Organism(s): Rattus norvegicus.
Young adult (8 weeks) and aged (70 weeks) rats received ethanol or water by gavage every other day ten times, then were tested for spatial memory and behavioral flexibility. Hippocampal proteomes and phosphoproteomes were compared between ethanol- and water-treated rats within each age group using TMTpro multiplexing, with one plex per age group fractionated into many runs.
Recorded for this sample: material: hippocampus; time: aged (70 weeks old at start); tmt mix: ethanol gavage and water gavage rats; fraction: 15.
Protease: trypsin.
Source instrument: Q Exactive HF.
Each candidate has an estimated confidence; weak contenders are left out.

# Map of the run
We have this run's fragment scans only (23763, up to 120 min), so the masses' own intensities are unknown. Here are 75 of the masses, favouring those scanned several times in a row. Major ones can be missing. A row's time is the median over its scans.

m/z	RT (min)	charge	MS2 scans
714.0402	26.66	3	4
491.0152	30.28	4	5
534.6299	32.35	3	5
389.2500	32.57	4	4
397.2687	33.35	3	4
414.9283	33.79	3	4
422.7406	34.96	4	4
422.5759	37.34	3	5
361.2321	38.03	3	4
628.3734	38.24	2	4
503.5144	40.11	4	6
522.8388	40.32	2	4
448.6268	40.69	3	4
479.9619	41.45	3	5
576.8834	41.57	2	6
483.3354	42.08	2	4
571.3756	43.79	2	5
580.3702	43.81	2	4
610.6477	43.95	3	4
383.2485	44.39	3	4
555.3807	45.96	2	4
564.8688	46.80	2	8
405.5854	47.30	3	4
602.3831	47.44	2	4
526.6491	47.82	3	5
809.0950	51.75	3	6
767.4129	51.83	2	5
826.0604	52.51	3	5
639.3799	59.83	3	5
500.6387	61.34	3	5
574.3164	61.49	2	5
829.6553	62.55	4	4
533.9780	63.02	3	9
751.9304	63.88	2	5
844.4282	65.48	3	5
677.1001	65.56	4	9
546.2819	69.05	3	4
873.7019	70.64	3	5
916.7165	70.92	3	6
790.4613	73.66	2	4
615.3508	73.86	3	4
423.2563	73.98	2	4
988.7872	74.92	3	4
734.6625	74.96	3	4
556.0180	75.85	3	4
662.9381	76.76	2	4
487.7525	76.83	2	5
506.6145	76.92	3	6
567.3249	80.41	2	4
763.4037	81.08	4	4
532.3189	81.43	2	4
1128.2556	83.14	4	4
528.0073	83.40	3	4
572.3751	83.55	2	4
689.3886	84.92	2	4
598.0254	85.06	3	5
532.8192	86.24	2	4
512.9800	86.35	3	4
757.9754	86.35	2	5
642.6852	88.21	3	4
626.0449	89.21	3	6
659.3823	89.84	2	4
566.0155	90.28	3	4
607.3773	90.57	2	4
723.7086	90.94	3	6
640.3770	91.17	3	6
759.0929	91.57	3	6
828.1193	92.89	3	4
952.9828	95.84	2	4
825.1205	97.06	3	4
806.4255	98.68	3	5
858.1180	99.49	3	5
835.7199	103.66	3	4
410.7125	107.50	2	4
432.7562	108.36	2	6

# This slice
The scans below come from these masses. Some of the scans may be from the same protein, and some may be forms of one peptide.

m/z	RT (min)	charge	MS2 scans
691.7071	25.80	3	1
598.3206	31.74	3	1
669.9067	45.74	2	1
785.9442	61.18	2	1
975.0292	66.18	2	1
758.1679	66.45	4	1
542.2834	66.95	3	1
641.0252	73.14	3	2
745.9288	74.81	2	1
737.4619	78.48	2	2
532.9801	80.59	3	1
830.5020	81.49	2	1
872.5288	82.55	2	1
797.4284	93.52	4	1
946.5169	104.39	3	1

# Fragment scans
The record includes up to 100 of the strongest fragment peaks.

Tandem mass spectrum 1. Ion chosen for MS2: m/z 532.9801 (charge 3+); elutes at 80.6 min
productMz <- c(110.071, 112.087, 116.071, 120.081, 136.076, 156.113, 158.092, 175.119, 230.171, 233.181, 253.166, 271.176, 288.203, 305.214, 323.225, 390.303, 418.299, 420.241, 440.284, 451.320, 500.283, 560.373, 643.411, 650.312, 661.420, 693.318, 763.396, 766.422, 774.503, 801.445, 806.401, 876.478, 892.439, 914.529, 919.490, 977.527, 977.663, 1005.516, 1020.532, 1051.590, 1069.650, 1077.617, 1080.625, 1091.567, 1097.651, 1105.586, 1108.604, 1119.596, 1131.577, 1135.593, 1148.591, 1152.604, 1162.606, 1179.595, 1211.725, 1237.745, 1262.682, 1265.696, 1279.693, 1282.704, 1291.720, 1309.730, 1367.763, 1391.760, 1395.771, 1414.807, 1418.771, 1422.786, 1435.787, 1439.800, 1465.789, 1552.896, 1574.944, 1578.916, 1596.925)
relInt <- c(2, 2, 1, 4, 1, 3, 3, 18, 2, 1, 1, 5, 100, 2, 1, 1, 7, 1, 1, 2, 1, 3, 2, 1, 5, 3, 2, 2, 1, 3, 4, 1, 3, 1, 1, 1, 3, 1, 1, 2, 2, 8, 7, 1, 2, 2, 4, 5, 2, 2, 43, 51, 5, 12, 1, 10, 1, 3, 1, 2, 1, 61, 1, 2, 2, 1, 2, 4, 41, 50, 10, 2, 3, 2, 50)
Plausible peptides: unknown

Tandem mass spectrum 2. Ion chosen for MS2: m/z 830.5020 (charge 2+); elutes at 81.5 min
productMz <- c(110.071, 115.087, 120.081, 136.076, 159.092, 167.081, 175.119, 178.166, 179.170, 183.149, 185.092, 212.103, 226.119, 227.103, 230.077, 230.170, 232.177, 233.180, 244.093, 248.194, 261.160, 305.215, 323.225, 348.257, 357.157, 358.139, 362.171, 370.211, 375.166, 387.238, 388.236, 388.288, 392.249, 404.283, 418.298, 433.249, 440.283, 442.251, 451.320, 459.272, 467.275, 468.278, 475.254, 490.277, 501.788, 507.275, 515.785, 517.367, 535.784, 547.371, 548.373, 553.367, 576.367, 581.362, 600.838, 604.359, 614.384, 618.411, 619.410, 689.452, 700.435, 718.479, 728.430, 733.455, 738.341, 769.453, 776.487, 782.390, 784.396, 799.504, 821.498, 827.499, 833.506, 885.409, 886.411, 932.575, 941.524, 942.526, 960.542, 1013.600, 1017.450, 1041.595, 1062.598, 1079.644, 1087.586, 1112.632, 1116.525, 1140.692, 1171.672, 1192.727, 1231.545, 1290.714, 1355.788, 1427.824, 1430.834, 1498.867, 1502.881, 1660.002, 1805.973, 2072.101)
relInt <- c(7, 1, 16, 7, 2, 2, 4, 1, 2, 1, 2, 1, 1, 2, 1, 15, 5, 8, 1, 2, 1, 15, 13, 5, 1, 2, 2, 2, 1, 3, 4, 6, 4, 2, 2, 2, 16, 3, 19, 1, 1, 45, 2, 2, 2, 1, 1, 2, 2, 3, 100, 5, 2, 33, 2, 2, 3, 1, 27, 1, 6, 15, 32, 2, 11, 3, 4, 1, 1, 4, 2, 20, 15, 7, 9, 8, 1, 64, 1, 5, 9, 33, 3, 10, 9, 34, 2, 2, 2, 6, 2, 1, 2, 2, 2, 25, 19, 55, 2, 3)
Plausible peptides:
  [TMTpro]-YIFVDVAPK[TMTpro] (confident)
Ions assigned:
imm(F): 120.081
imm(Y): 136.076
internal-IF: 261.160
intact tag: 305.215
internal-FVD: 362.171
a1: 440.283
y1: 451.320
b1: 468.278
internal-IFVD: 475.254
y2: 548.373
a2: 553.367
b2: 581.362
y3: 619.410
a3: 700.435
y4: 718.479
b3: 728.430
a4: 799.504
parent-18^2+: 821.498
b4: 827.499
y5: 833.506
y6: 932.575
b5: 942.526
a6: 1013.600
b6: 1041.595
y7: 1079.644
b7: 1112.632
y8: 1192.727
parent: 1660.002

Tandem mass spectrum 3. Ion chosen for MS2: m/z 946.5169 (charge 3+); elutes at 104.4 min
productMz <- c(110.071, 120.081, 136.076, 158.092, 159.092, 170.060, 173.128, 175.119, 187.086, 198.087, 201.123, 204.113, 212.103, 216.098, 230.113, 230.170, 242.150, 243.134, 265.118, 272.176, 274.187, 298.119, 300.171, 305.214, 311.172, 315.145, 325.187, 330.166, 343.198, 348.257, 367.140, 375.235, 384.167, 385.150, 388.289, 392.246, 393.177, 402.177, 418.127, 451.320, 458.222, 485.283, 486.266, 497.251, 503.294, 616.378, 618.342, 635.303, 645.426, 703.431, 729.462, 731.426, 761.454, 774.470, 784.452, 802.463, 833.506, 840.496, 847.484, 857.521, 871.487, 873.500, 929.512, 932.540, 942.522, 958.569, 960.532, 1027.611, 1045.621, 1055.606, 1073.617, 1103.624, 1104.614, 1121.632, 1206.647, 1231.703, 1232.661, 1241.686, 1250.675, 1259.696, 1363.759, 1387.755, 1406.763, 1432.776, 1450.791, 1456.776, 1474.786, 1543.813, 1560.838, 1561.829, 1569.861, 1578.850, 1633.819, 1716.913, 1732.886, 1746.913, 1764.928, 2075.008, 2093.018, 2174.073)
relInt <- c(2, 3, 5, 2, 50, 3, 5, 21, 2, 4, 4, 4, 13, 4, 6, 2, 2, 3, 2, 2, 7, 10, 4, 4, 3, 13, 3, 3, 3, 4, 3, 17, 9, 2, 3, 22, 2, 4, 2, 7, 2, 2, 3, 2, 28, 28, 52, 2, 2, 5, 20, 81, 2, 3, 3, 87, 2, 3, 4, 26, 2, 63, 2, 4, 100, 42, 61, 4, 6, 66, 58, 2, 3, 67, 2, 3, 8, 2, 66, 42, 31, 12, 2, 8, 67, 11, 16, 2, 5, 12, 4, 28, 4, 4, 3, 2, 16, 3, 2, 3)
Plausible peptides:
  [TMTpro]-SPEIAASLWQSLEYTQILQTVR (confident)
Ions assigned:
imm(Y): 136.076
y1-17: 158.092
imm(W): 159.092
internal-SL-28: 173.128
y1: 175.119
internal-QS-18: 198.087
internal-SL: 201.123
internal-TQ-18: 212.103
internal-QS: 216.098
internal-TQ: 230.113
internal-QI: 242.150
internal-EI: 243.134
internal-YT: 265.118
internal-LW-28: 272.176
y2: 274.187
internal-LW: 300.171
intact tag: 305.214
internal-WQ: 315.145
internal-TQI-18: 325.187
internal-SLE: 330.166
internal-TQI: 343.198
y3: 375.235
internal-WQS-18: 384.167
b1: 392.246
internal-YTQ: 393.177
internal-WQS: 402.177
internal-QSLE: 458.222
y4-18: 485.283
y4-17: 486.266
y4: 503.294
y5: 616.378
b3: 618.342
a4: 703.431
y6: 729.462
b4: 731.426
a5: 774.470
b5-18: 784.452
b5: 802.463
y7-17: 840.496
y7: 857.521
b6: 873.500
a7: 932.540
b7-18: 942.522
y8: 958.569
b7: 960.532
a8: 1045.621
b8-18: 1055.606
b8: 1073.617
y9-18: 1103.624
y9-17: 1104.614
y9: 1121.632
a9: 1231.703
y10-18: 1232.661
b9-18: 1241.686
y10: 1250.675
b9: 1259.696
y11: 1363.759
b10: 1387.755
y12-18: 1432.776
y12: 1450.791
b11-18: 1456.776
b11: 1474.786
y13-18: 1560.838
y13-17: 1561.829
b12-18: 1569.861
y13: 1578.850
b13: 1716.913
y14-18: 1746.913
y14: 1764.928

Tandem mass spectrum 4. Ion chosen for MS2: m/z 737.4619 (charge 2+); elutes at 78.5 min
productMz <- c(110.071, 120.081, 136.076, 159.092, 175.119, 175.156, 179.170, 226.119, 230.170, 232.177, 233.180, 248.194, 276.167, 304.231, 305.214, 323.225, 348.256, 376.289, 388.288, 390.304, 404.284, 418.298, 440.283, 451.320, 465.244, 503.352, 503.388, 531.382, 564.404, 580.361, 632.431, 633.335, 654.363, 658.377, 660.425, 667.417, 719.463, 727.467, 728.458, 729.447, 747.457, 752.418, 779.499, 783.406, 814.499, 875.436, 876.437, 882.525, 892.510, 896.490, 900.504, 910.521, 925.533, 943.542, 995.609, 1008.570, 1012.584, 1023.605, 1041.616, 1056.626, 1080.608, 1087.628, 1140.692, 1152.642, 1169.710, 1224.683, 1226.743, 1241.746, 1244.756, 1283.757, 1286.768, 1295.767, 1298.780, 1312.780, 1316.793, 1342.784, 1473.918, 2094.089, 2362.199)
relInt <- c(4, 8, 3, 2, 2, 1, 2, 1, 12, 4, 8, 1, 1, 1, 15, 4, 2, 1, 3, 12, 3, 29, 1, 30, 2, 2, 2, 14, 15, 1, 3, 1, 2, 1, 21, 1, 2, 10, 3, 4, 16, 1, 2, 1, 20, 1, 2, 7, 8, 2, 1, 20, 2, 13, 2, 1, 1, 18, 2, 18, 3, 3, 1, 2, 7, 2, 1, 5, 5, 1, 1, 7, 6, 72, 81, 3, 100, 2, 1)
Plausible peptides:
  [TMTpro]-LLESYLK[TMTpro] (confident)
Ions assigned:
imm(Y): 136.076
intact tag: 305.214
a1: 390.304
b1: 418.298
y1: 451.320
a2: 503.388
b2: 531.382
y2: 564.404
a3: 632.431
b3: 660.425
a4: 719.463
y3: 727.467
parent-18^2+: 728.458
b4-18: 729.447
b4: 747.457
y4: 814.499
a5: 882.525
b5-18: 892.510
b5: 910.521
y5-18: 925.533
y5: 943.542
a6: 995.609
b6: 1023.605
y6: 1056.626
parent: 1473.918

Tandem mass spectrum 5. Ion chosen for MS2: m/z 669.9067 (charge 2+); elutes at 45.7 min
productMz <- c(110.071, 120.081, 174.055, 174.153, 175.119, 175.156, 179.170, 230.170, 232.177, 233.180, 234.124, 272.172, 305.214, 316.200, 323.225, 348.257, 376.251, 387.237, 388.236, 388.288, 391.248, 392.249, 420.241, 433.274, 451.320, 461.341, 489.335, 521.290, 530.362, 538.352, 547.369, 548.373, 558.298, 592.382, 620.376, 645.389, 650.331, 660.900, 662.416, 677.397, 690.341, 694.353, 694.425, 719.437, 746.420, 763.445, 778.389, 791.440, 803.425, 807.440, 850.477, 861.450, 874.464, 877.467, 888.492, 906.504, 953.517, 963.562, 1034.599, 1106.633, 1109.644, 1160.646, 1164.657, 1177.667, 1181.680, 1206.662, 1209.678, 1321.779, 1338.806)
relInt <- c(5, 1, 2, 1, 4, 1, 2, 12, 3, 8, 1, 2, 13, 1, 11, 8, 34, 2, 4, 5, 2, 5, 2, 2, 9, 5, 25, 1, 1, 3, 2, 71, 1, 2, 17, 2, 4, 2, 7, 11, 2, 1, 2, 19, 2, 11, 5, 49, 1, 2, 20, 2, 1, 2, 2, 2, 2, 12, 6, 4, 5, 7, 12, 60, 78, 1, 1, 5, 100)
Plausible peptides:
  [TMTpro]-AIMGNPK[TMTpro] (confident)
Ions assigned:
intact tag: 305.214
a1: 348.257
b1: 376.251
y1: 451.320
a2: 461.341
b2: 489.335
y2-18: 530.362
y2: 548.373
a3: 592.382
b3: 620.376
y3-17: 645.389
parent-18^2+: 660.900
y3: 662.416
b4: 677.397
y4: 719.437
a5: 763.445
b5: 791.440
y5: 850.477
b6: 888.492
y6: 963.562
parent: 1338.806

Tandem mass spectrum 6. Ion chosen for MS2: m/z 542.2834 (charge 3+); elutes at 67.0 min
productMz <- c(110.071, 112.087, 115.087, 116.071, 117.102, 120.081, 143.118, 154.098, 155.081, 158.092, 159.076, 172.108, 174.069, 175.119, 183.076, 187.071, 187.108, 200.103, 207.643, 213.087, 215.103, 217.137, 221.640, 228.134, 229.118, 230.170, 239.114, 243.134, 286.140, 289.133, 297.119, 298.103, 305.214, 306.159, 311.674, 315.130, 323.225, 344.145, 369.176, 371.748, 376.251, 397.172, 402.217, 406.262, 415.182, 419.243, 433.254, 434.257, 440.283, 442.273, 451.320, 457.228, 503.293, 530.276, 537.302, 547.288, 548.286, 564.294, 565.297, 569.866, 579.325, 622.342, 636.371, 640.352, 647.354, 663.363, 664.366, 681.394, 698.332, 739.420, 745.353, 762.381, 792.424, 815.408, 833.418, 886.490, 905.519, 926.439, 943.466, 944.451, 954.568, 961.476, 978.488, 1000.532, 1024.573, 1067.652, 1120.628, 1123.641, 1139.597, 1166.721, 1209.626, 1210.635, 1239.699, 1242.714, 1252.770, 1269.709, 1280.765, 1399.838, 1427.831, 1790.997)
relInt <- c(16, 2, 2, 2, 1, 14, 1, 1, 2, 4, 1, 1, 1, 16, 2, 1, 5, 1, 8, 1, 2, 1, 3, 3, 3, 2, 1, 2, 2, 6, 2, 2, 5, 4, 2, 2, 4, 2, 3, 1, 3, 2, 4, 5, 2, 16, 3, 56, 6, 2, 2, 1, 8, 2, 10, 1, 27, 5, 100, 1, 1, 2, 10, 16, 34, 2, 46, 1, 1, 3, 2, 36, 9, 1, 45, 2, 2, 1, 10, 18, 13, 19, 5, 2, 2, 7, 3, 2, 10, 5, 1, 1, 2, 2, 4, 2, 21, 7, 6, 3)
Plausible peptides:
  [TMTpro]-EMVQADVELMR (confident)
Ions assigned:
imm(R-17): 112.087
y1-17: 158.092
internal-AD-28: 159.076
internal-QA-28: 172.108
y1: 175.119
internal-AD: 187.071
internal-DV-28: 187.108
internal-QA: 200.103
internal-DV: 215.103
internal-VQ: 228.134
internal-VE: 229.118
internal-EL: 243.134
internal-ADV: 286.140
y2-17: 289.133
intact tag: 305.214
y2: 306.159
internal-QAD: 315.130
internal-DVE: 344.145
y3-17: 402.217
a1: 406.262
internal-ADVE: 415.182
y3: 419.243
b1: 434.257
internal-DVEL: 457.228
y4-18: 530.276
a2: 537.302
b2-18: 547.288
y4: 548.286
b2: 565.297
a3: 636.371
y5: 647.354
b3: 664.366
y6-17: 745.353
y6: 762.381
b4: 792.424
y7-18: 815.408
y7: 833.418
y8-18: 943.466
y8-17: 944.451
y8: 961.476
b6: 978.488
Probably mixed in: [TMTpro]-APIRPDIVNFVHTNLR (4+), giving y4 503.293, y5 640.352, y6 739.420, y7 886.490, b6 954.568, y8 1000.532, b7 1067.652, b8 1166.721, b9 1280.765, b10 1427.831, y15 1790.997

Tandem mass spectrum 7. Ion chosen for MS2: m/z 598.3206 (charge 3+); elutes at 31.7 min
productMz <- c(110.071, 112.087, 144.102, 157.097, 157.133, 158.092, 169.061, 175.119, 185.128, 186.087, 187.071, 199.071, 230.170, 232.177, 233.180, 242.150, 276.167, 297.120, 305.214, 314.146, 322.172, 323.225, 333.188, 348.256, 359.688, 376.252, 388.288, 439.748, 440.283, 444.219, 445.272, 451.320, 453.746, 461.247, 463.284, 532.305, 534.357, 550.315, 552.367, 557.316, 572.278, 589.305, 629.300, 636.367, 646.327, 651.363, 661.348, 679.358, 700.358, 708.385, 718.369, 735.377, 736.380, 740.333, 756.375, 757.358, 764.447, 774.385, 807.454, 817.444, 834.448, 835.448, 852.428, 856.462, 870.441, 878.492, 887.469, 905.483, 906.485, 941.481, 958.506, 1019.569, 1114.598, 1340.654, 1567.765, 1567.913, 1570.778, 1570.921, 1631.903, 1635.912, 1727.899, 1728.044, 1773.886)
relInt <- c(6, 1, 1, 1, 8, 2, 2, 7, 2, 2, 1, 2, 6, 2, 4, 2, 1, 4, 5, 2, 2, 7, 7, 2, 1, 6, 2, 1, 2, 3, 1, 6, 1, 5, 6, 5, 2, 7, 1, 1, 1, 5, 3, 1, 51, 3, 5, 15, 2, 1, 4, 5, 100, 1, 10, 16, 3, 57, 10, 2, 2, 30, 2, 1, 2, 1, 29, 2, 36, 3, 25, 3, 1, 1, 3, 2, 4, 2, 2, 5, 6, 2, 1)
Plausible peptides:
  [TMTpro]-ASSEGVAIQGQQGTR (confident)
Ions assigned:
imm(R-17): 112.087
internal-GV: 157.097
internal-AI-28: 157.133
y1-17: 158.092
internal-EG-18: 169.061
y1: 175.119
internal-AI: 185.128
internal-QG: 186.087
internal-EG: 187.071
internal-IQ: 242.150
y2: 276.167
intact tag: 305.214
internal-QGQ: 314.146
y3: 333.188
a1: 348.256
b1: 376.252
y4-17: 444.219
b2-18: 445.272
y4: 461.247
b2: 463.284
b3-18: 532.305
b3: 550.315
y5-17: 572.278
y5: 589.305
y6-17: 629.300
y6: 646.327
a4: 651.363
b4-18: 661.348
b4: 679.358
a5: 708.385
b5-18: 718.369
b5: 736.380
y7-18: 756.375
y7-17: 757.358
y7: 774.385
a6: 807.454
b6-18: 817.444
b6: 835.448
y8-17: 870.441
a7: 878.492
y8: 887.469
b7: 906.485
y9-17: 941.481
y9: 958.506
b8: 1019.569
y11: 1114.598

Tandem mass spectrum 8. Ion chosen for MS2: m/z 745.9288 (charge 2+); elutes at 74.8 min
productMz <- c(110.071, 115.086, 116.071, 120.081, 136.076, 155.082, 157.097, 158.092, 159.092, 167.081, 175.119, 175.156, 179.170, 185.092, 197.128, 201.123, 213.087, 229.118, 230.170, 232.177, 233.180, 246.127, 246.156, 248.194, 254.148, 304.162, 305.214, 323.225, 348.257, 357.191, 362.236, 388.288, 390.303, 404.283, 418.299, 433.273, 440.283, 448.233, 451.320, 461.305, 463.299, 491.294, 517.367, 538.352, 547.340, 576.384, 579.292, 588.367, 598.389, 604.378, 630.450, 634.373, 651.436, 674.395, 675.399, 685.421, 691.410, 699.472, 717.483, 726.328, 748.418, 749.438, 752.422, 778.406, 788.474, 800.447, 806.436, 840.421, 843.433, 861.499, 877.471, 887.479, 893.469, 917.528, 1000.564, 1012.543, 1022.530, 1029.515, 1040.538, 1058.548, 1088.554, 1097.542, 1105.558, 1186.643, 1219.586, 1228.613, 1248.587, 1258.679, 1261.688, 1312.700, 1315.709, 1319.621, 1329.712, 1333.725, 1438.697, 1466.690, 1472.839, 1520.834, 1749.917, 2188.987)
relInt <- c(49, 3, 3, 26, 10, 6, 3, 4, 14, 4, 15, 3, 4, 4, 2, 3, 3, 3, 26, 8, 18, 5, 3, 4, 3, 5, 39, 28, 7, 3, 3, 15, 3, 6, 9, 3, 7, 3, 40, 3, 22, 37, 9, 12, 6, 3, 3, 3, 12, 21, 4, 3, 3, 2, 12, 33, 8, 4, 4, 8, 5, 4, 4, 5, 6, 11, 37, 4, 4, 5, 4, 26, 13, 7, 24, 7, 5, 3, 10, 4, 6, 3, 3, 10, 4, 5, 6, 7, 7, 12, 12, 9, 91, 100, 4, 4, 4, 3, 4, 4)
Plausible peptides:
  [TMTpro]-WLSDSFK[TMTpro] (confident)
Ions assigned:
imm(F): 120.081
imm(W): 159.092
intact tag: 305.214
y1: 451.320
a1: 463.299
b1: 491.294
a2: 576.384
y2: 598.389
b2: 604.378
y3: 685.421
b3: 691.410
y4: 800.447
b4: 806.436
y5: 887.479
b5: 893.469
y6: 1000.564
a6: 1012.543
b6-18: 1022.530
b6: 1040.538

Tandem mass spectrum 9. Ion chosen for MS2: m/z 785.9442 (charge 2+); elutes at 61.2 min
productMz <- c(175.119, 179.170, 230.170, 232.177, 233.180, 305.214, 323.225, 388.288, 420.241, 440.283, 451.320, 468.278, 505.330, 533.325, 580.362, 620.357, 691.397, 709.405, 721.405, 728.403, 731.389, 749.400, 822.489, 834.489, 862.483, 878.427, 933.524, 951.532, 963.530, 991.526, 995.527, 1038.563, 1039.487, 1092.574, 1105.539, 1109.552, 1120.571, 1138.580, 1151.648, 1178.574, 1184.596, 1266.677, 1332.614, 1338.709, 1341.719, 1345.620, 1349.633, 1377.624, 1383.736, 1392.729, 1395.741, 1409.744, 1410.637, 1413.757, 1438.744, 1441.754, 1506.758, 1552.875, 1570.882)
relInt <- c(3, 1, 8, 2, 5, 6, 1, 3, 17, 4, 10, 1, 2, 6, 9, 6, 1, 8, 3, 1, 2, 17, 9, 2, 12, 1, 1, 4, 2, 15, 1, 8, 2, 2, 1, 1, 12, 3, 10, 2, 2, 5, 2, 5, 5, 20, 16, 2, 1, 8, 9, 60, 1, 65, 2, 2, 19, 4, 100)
Plausible peptides:
  [TMTpro]-DLSELEEK[TMTpro] (confident)
Ions assigned:
intact tag: 305.214
b1: 420.241
y1: 451.320
a2: 505.330
b2: 533.325
y2: 580.362
b3: 620.357
y3-18: 691.397
y3: 709.405
a4: 721.405
b4-18: 731.389
b4: 749.400
y4: 822.489
a5: 834.489
b5: 862.483
y5-18: 933.524
y5: 951.532
a6: 963.530
b6: 991.526
y6: 1038.563
a7: 1092.574
b7: 1120.571
y7: 1151.648
parent: 1570.882

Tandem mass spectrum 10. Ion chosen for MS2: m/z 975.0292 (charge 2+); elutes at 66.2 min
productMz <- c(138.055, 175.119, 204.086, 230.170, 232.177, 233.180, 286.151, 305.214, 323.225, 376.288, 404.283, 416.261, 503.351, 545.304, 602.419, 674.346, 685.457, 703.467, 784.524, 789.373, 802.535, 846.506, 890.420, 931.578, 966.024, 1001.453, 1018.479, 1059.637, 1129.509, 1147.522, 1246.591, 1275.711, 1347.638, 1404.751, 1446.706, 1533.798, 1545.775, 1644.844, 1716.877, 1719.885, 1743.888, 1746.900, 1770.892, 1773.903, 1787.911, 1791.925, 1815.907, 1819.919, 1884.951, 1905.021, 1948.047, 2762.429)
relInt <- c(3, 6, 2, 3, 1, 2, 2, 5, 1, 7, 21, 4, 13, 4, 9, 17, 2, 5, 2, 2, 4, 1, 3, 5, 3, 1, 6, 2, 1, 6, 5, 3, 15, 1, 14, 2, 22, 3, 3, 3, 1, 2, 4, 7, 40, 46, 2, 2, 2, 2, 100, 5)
Plausible peptides:
  [TMTpro]-VVVTVEQTDEELQR (confident)
Ions assigned:
y1: 175.119
y2-17: 286.151
intact tag: 305.214
a1: 376.288
b1: 404.283
y3: 416.261
b2: 503.351
y4: 545.304
b3: 602.419
y5: 674.346
b4-18: 685.457
b4: 703.467
b5-18: 784.524
y6: 789.373
b5: 802.535
y7: 890.420
b6: 931.578
parent-18^2+: 966.024
y8-17: 1001.453
y8: 1018.479
b7: 1059.637
y9-18: 1129.509
y9: 1147.522
y10: 1246.591
b9: 1275.711
y11: 1347.638
b10: 1404.751
y12: 1446.706
b11: 1533.798
y13: 1545.775

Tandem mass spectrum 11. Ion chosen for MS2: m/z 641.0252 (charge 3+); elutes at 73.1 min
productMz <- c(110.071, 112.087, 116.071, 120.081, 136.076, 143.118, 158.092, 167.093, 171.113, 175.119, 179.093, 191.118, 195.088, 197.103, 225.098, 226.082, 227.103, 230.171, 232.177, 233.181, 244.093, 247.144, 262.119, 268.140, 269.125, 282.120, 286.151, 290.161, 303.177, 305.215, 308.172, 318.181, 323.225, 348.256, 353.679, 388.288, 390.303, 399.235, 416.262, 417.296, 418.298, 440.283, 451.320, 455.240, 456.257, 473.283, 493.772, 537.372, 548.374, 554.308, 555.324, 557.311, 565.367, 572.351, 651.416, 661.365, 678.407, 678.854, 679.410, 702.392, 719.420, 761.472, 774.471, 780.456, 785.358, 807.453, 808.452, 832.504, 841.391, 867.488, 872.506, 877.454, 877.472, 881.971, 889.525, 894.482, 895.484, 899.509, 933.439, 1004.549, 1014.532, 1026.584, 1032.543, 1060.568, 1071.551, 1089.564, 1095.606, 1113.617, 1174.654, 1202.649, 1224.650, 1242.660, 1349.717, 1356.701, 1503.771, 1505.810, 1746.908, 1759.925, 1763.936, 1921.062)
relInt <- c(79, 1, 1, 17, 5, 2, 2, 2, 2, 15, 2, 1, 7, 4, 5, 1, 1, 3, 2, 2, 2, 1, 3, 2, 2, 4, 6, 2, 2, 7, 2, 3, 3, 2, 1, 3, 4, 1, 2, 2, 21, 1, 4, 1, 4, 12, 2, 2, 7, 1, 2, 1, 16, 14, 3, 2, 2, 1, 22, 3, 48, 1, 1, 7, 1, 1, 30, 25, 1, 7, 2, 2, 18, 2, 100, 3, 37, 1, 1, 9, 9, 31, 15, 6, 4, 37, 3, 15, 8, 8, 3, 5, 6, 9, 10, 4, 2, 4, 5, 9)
Plausible peptides:
  [TMTpro]-LFNESHGIFVGLQR (confident)
Ions assigned:
imm(H): 110.071
imm(R-17): 112.087
imm(F): 120.081
internal-GI-28: 143.118
y1-17: 158.092
internal-HG-28: 167.093
internal-GI: 171.113
y1: 175.119
internal-HG: 195.088
internal-SH-28: 197.103
internal-SH: 225.098
internal-NE-18: 226.082
internal-NE: 244.093
internal-FV: 247.144
internal-FN: 262.119
internal-SHG: 282.120
y2-17: 286.151
y2: 303.177
intact tag: 305.215
internal-HGI: 308.172
internal-GIF: 318.181
a1: 390.303
y3-17: 399.235
y3: 416.262
b1: 418.298
internal-HGIF: 455.240
y4-17: 456.257
y4: 473.283
a2: 537.372
y5-17: 555.324
y10^2+: 557.311
b2: 565.367
y5: 572.351
a3: 651.416
y12^2+: 678.854
b3: 679.410
y6-17: 702.392
y6: 719.420
a4: 780.456
b4: 808.452
y7: 832.504
a5: 867.488
y8-17: 872.506
b5-18: 877.472
y8: 889.525
b5: 895.484
a6: 1004.549
b6-18: 1014.532
y9: 1026.584
b6: 1032.543
b7-18: 1071.551
b7: 1089.564
y10-18: 1095.606
y10: 1113.617
a8: 1174.654
b8: 1202.649
y11-18: 1224.650
y11: 1242.660
b9: 1349.717
y12: 1356.701
y13: 1503.771
b11: 1505.810
parent: 1921.062

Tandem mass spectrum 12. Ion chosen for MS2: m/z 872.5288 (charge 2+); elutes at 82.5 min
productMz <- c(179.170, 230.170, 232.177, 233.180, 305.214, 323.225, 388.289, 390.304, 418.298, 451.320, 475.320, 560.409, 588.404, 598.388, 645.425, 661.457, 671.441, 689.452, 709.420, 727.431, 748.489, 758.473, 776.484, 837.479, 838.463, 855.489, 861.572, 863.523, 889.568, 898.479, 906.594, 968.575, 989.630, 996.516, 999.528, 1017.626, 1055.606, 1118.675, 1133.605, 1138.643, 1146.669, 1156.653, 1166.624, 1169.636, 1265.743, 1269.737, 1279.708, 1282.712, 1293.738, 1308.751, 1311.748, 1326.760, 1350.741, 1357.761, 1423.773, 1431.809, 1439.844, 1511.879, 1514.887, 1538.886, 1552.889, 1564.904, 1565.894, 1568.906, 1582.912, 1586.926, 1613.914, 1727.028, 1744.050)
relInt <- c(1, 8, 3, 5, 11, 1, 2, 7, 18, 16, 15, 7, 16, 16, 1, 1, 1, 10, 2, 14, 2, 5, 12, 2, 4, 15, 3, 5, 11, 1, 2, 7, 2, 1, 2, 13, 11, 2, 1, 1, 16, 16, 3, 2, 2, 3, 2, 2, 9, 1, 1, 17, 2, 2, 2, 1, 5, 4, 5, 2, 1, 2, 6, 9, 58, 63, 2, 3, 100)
Plausible peptides:
  [TMTpro]-LGITSLQEFK[TMTpro] (confident)
Ions assigned:
intact tag: 305.214
a1: 390.304
b1: 418.298
y1: 451.320
b2: 475.320
a3: 560.409
b3: 588.404
y2: 598.388
a4: 661.457
b4-18: 671.441
b4: 689.452
y3-18: 709.420
y3: 727.431
a5: 748.489
b5-18: 758.473
b5: 776.484
y4-18: 837.479
y4-17: 838.463
y4: 855.489
a6: 861.572
parent-18^2+: 863.523
b6: 889.568
y5: 968.575
a7: 989.630
b7: 1017.626
y6: 1055.606
a8: 1118.675
y7-18: 1138.643
b8: 1146.669
y7: 1156.653
a9: 1265.743
y8: 1269.737
b9: 1293.738
y9-18: 1308.751
y9: 1326.760
parent: 1744.050

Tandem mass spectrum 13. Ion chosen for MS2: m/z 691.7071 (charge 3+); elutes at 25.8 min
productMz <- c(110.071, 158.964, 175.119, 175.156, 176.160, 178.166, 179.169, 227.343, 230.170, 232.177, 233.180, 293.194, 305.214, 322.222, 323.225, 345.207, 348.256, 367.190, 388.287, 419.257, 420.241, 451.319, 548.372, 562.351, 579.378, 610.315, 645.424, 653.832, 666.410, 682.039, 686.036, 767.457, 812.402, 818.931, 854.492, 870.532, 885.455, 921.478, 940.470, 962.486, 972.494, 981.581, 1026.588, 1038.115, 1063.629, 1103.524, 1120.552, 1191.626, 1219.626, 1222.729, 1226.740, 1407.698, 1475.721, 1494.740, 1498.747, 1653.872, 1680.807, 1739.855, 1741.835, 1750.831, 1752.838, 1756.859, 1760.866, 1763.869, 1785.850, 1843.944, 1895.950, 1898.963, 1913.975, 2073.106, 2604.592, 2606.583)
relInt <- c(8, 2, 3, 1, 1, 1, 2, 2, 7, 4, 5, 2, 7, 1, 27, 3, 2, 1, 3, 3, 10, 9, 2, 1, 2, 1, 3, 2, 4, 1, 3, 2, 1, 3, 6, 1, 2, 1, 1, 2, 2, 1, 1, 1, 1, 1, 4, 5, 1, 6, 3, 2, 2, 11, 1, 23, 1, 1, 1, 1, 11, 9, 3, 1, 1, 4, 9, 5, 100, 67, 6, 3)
Plausible peptides:
  [TMTpro]-N[Deamidated]QREETGVSTSQK[TMTpro] (probable)
Ions assigned:
intact tag: 305.214
b1: 420.241
y1: 451.319
y2-17: 562.351
y2: 579.378
b8^2+: 610.315
b9^2+: 653.832
y3: 666.410
parent-17^3+: 686.036
y4: 767.457
y12-17^2+: 818.931
y5: 854.492
b5: 962.486
b7-17: 1103.524
b7: 1120.552
a8: 1191.626
b8: 1219.626
b10: 1407.698
b11: 1494.740
y12: 1653.872
parent: 2073.106

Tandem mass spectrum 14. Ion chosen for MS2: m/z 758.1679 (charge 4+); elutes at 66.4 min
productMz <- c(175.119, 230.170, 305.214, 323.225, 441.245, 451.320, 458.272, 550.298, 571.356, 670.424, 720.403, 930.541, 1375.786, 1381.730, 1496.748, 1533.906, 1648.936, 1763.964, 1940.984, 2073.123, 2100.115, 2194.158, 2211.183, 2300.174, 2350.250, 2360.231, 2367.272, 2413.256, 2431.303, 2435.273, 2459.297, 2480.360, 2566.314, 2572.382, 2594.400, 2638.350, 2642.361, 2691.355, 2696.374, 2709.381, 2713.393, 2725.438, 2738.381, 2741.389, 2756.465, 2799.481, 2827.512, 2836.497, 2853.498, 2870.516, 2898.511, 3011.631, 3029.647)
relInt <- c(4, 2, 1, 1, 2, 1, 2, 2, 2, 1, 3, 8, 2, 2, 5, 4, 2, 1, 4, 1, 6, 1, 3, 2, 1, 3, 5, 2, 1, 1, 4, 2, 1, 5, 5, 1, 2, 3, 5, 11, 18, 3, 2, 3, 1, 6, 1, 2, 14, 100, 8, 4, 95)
Plausible peptides:
  [TMTpro]-MNLGVGAYRDDNGK[TMTpro]PYVLPSVR (confident)
Ions assigned:
y1: 175.119
intact tag: 305.214
y4-17: 441.245
y4: 458.272
b2: 550.298
y5: 571.356
y6: 670.424
b4: 720.403
y8: 930.541
b10: 1381.730
b11: 1496.748
y11: 1533.906
y12: 1648.936
y13: 1763.964
b14: 2100.115
y17-17: 2194.158
y17: 2211.183
y19-17: 2350.250
b16: 2360.231
y19: 2367.272
a17: 2431.303
b17: 2459.297
y20: 2480.360
b18: 2572.382
y21: 2594.400
b20: 2756.465
parent: 3029.647

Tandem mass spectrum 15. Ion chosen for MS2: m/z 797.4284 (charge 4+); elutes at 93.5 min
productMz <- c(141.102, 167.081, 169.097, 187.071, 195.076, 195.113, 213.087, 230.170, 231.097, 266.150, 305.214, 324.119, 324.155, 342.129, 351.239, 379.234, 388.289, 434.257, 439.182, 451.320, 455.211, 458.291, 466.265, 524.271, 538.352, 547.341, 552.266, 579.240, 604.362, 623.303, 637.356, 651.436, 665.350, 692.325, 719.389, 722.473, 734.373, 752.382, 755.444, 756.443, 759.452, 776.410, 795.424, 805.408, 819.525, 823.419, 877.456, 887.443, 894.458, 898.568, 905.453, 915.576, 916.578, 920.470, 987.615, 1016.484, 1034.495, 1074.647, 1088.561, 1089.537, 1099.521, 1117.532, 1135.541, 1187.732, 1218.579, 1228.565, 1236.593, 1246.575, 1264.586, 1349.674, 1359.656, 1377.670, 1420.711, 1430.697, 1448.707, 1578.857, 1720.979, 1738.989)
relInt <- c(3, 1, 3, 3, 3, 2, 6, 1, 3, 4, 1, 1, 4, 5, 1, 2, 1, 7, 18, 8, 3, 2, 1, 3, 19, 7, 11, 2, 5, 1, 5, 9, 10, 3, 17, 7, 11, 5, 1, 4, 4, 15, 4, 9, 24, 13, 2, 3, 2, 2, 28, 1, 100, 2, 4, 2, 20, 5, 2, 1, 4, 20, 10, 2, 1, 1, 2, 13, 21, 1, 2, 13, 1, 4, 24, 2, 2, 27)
Plausible peptides:
  [TMTpro]-ELGDGEETELAPPEDLLSAPPALSK[TMTpro] (confident)
Ions assigned:
internal-AP-28: 141.102
internal-AP: 169.097
internal-GE: 187.071
internal-PP: 195.113
internal-ET-18: 213.087
internal-ET: 231.097
internal-APP: 266.150
intact tag: 305.214
internal-PED-18: 324.119
internal-PPE: 324.155
internal-PED: 342.129
internal-LAPP: 379.234
b1: 434.257
internal-PPED: 439.182
y1: 451.320
internal-PEDL: 455.211
internal-PPALS: 466.265
y2: 538.352
b2: 547.341
internal-PPEDL: 552.266
b3: 604.362
y3: 651.436
internal-PPEDLL: 665.350
b4: 719.389
y4: 722.473
b5: 776.410
y5: 819.525
a6: 877.456
b6-18: 887.443
y6-18: 898.568
b6: 905.453
y6: 916.578
y7: 987.615
b7-18: 1016.484
b7: 1034.495
y8: 1074.647
b8-18: 1117.532
b8: 1135.541
y9: 1187.732
a9: 1236.593
b9-18: 1246.575
b9: 1264.586
a10: 1349.674
b10-18: 1359.656
b10: 1377.670
a11: 1420.711
b11-18: 1430.697
b11: 1448.707
y14-18: 1720.979
y14: 1738.989

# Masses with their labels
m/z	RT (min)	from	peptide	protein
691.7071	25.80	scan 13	[TMTpro]-N[Deamidated]QREETGVSTSQK[TMTpro]	Timm21
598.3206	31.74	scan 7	[TMTpro]-ASSEGVAIQGQQGTR	Nup205
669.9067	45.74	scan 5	[TMTpro]-AIMGNPK[TMTpro]	Hbb (or a close relative)
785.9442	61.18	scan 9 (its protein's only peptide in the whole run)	[TMTpro]-DLSELEEK[TMTpro]	Lcmt1 (rests on one peptide)
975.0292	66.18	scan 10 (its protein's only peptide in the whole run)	[TMTpro]-VVVTVEQTDEELQR	Sptlc1 (rests on one peptide)
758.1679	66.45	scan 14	[TMTpro]-MNLGVGAYRDDNGK[TMTpro]PYVLPSVR	Got2
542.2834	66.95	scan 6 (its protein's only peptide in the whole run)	[TMTpro]-EMVQADVELMR	Gmds (rests on one peptide)
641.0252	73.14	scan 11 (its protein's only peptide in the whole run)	[TMTpro]-LFNESHGIFVGLQR	Nup85 (rests on one peptide)
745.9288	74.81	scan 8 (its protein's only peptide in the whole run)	[TMTpro]-WLSDSFK[TMTpro]	Miga2 (rests on one peptide)
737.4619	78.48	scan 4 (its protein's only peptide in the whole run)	[TMTpro]-LLESYLK[TMTpro]	Cfap36 (rests on one peptide)
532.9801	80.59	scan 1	unknown	-
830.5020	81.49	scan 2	[TMTpro]-YIFVDVAPK[TMTpro]	Timm21
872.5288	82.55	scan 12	[TMTpro]-LGITSLQEFK[TMTpro]	Tpd52
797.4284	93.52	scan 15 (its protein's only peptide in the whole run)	[TMTpro]-ELGDGEETELAPPEDLLSAPPALSK[TMTpro]	Retreg2 (rests on one peptide)
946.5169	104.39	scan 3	[TMTpro]-SPEIAASLWQSLEYTQILQTVR	Nup205

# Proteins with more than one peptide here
- Scans 2 and 13: 2 peptides of Mitochondrial import inner membrane translocase subunit Tim21 (Timm21, Q5U2X7). These scans cover residues 87-99 and 224-232 of its 245 residues.
- Scans 3 and 7: 2 peptides of Nucleoporin 205 (Nup205, A0A8I5ZJ67). These scans cover residues 111-125 and 697-718 of its 2049 residues.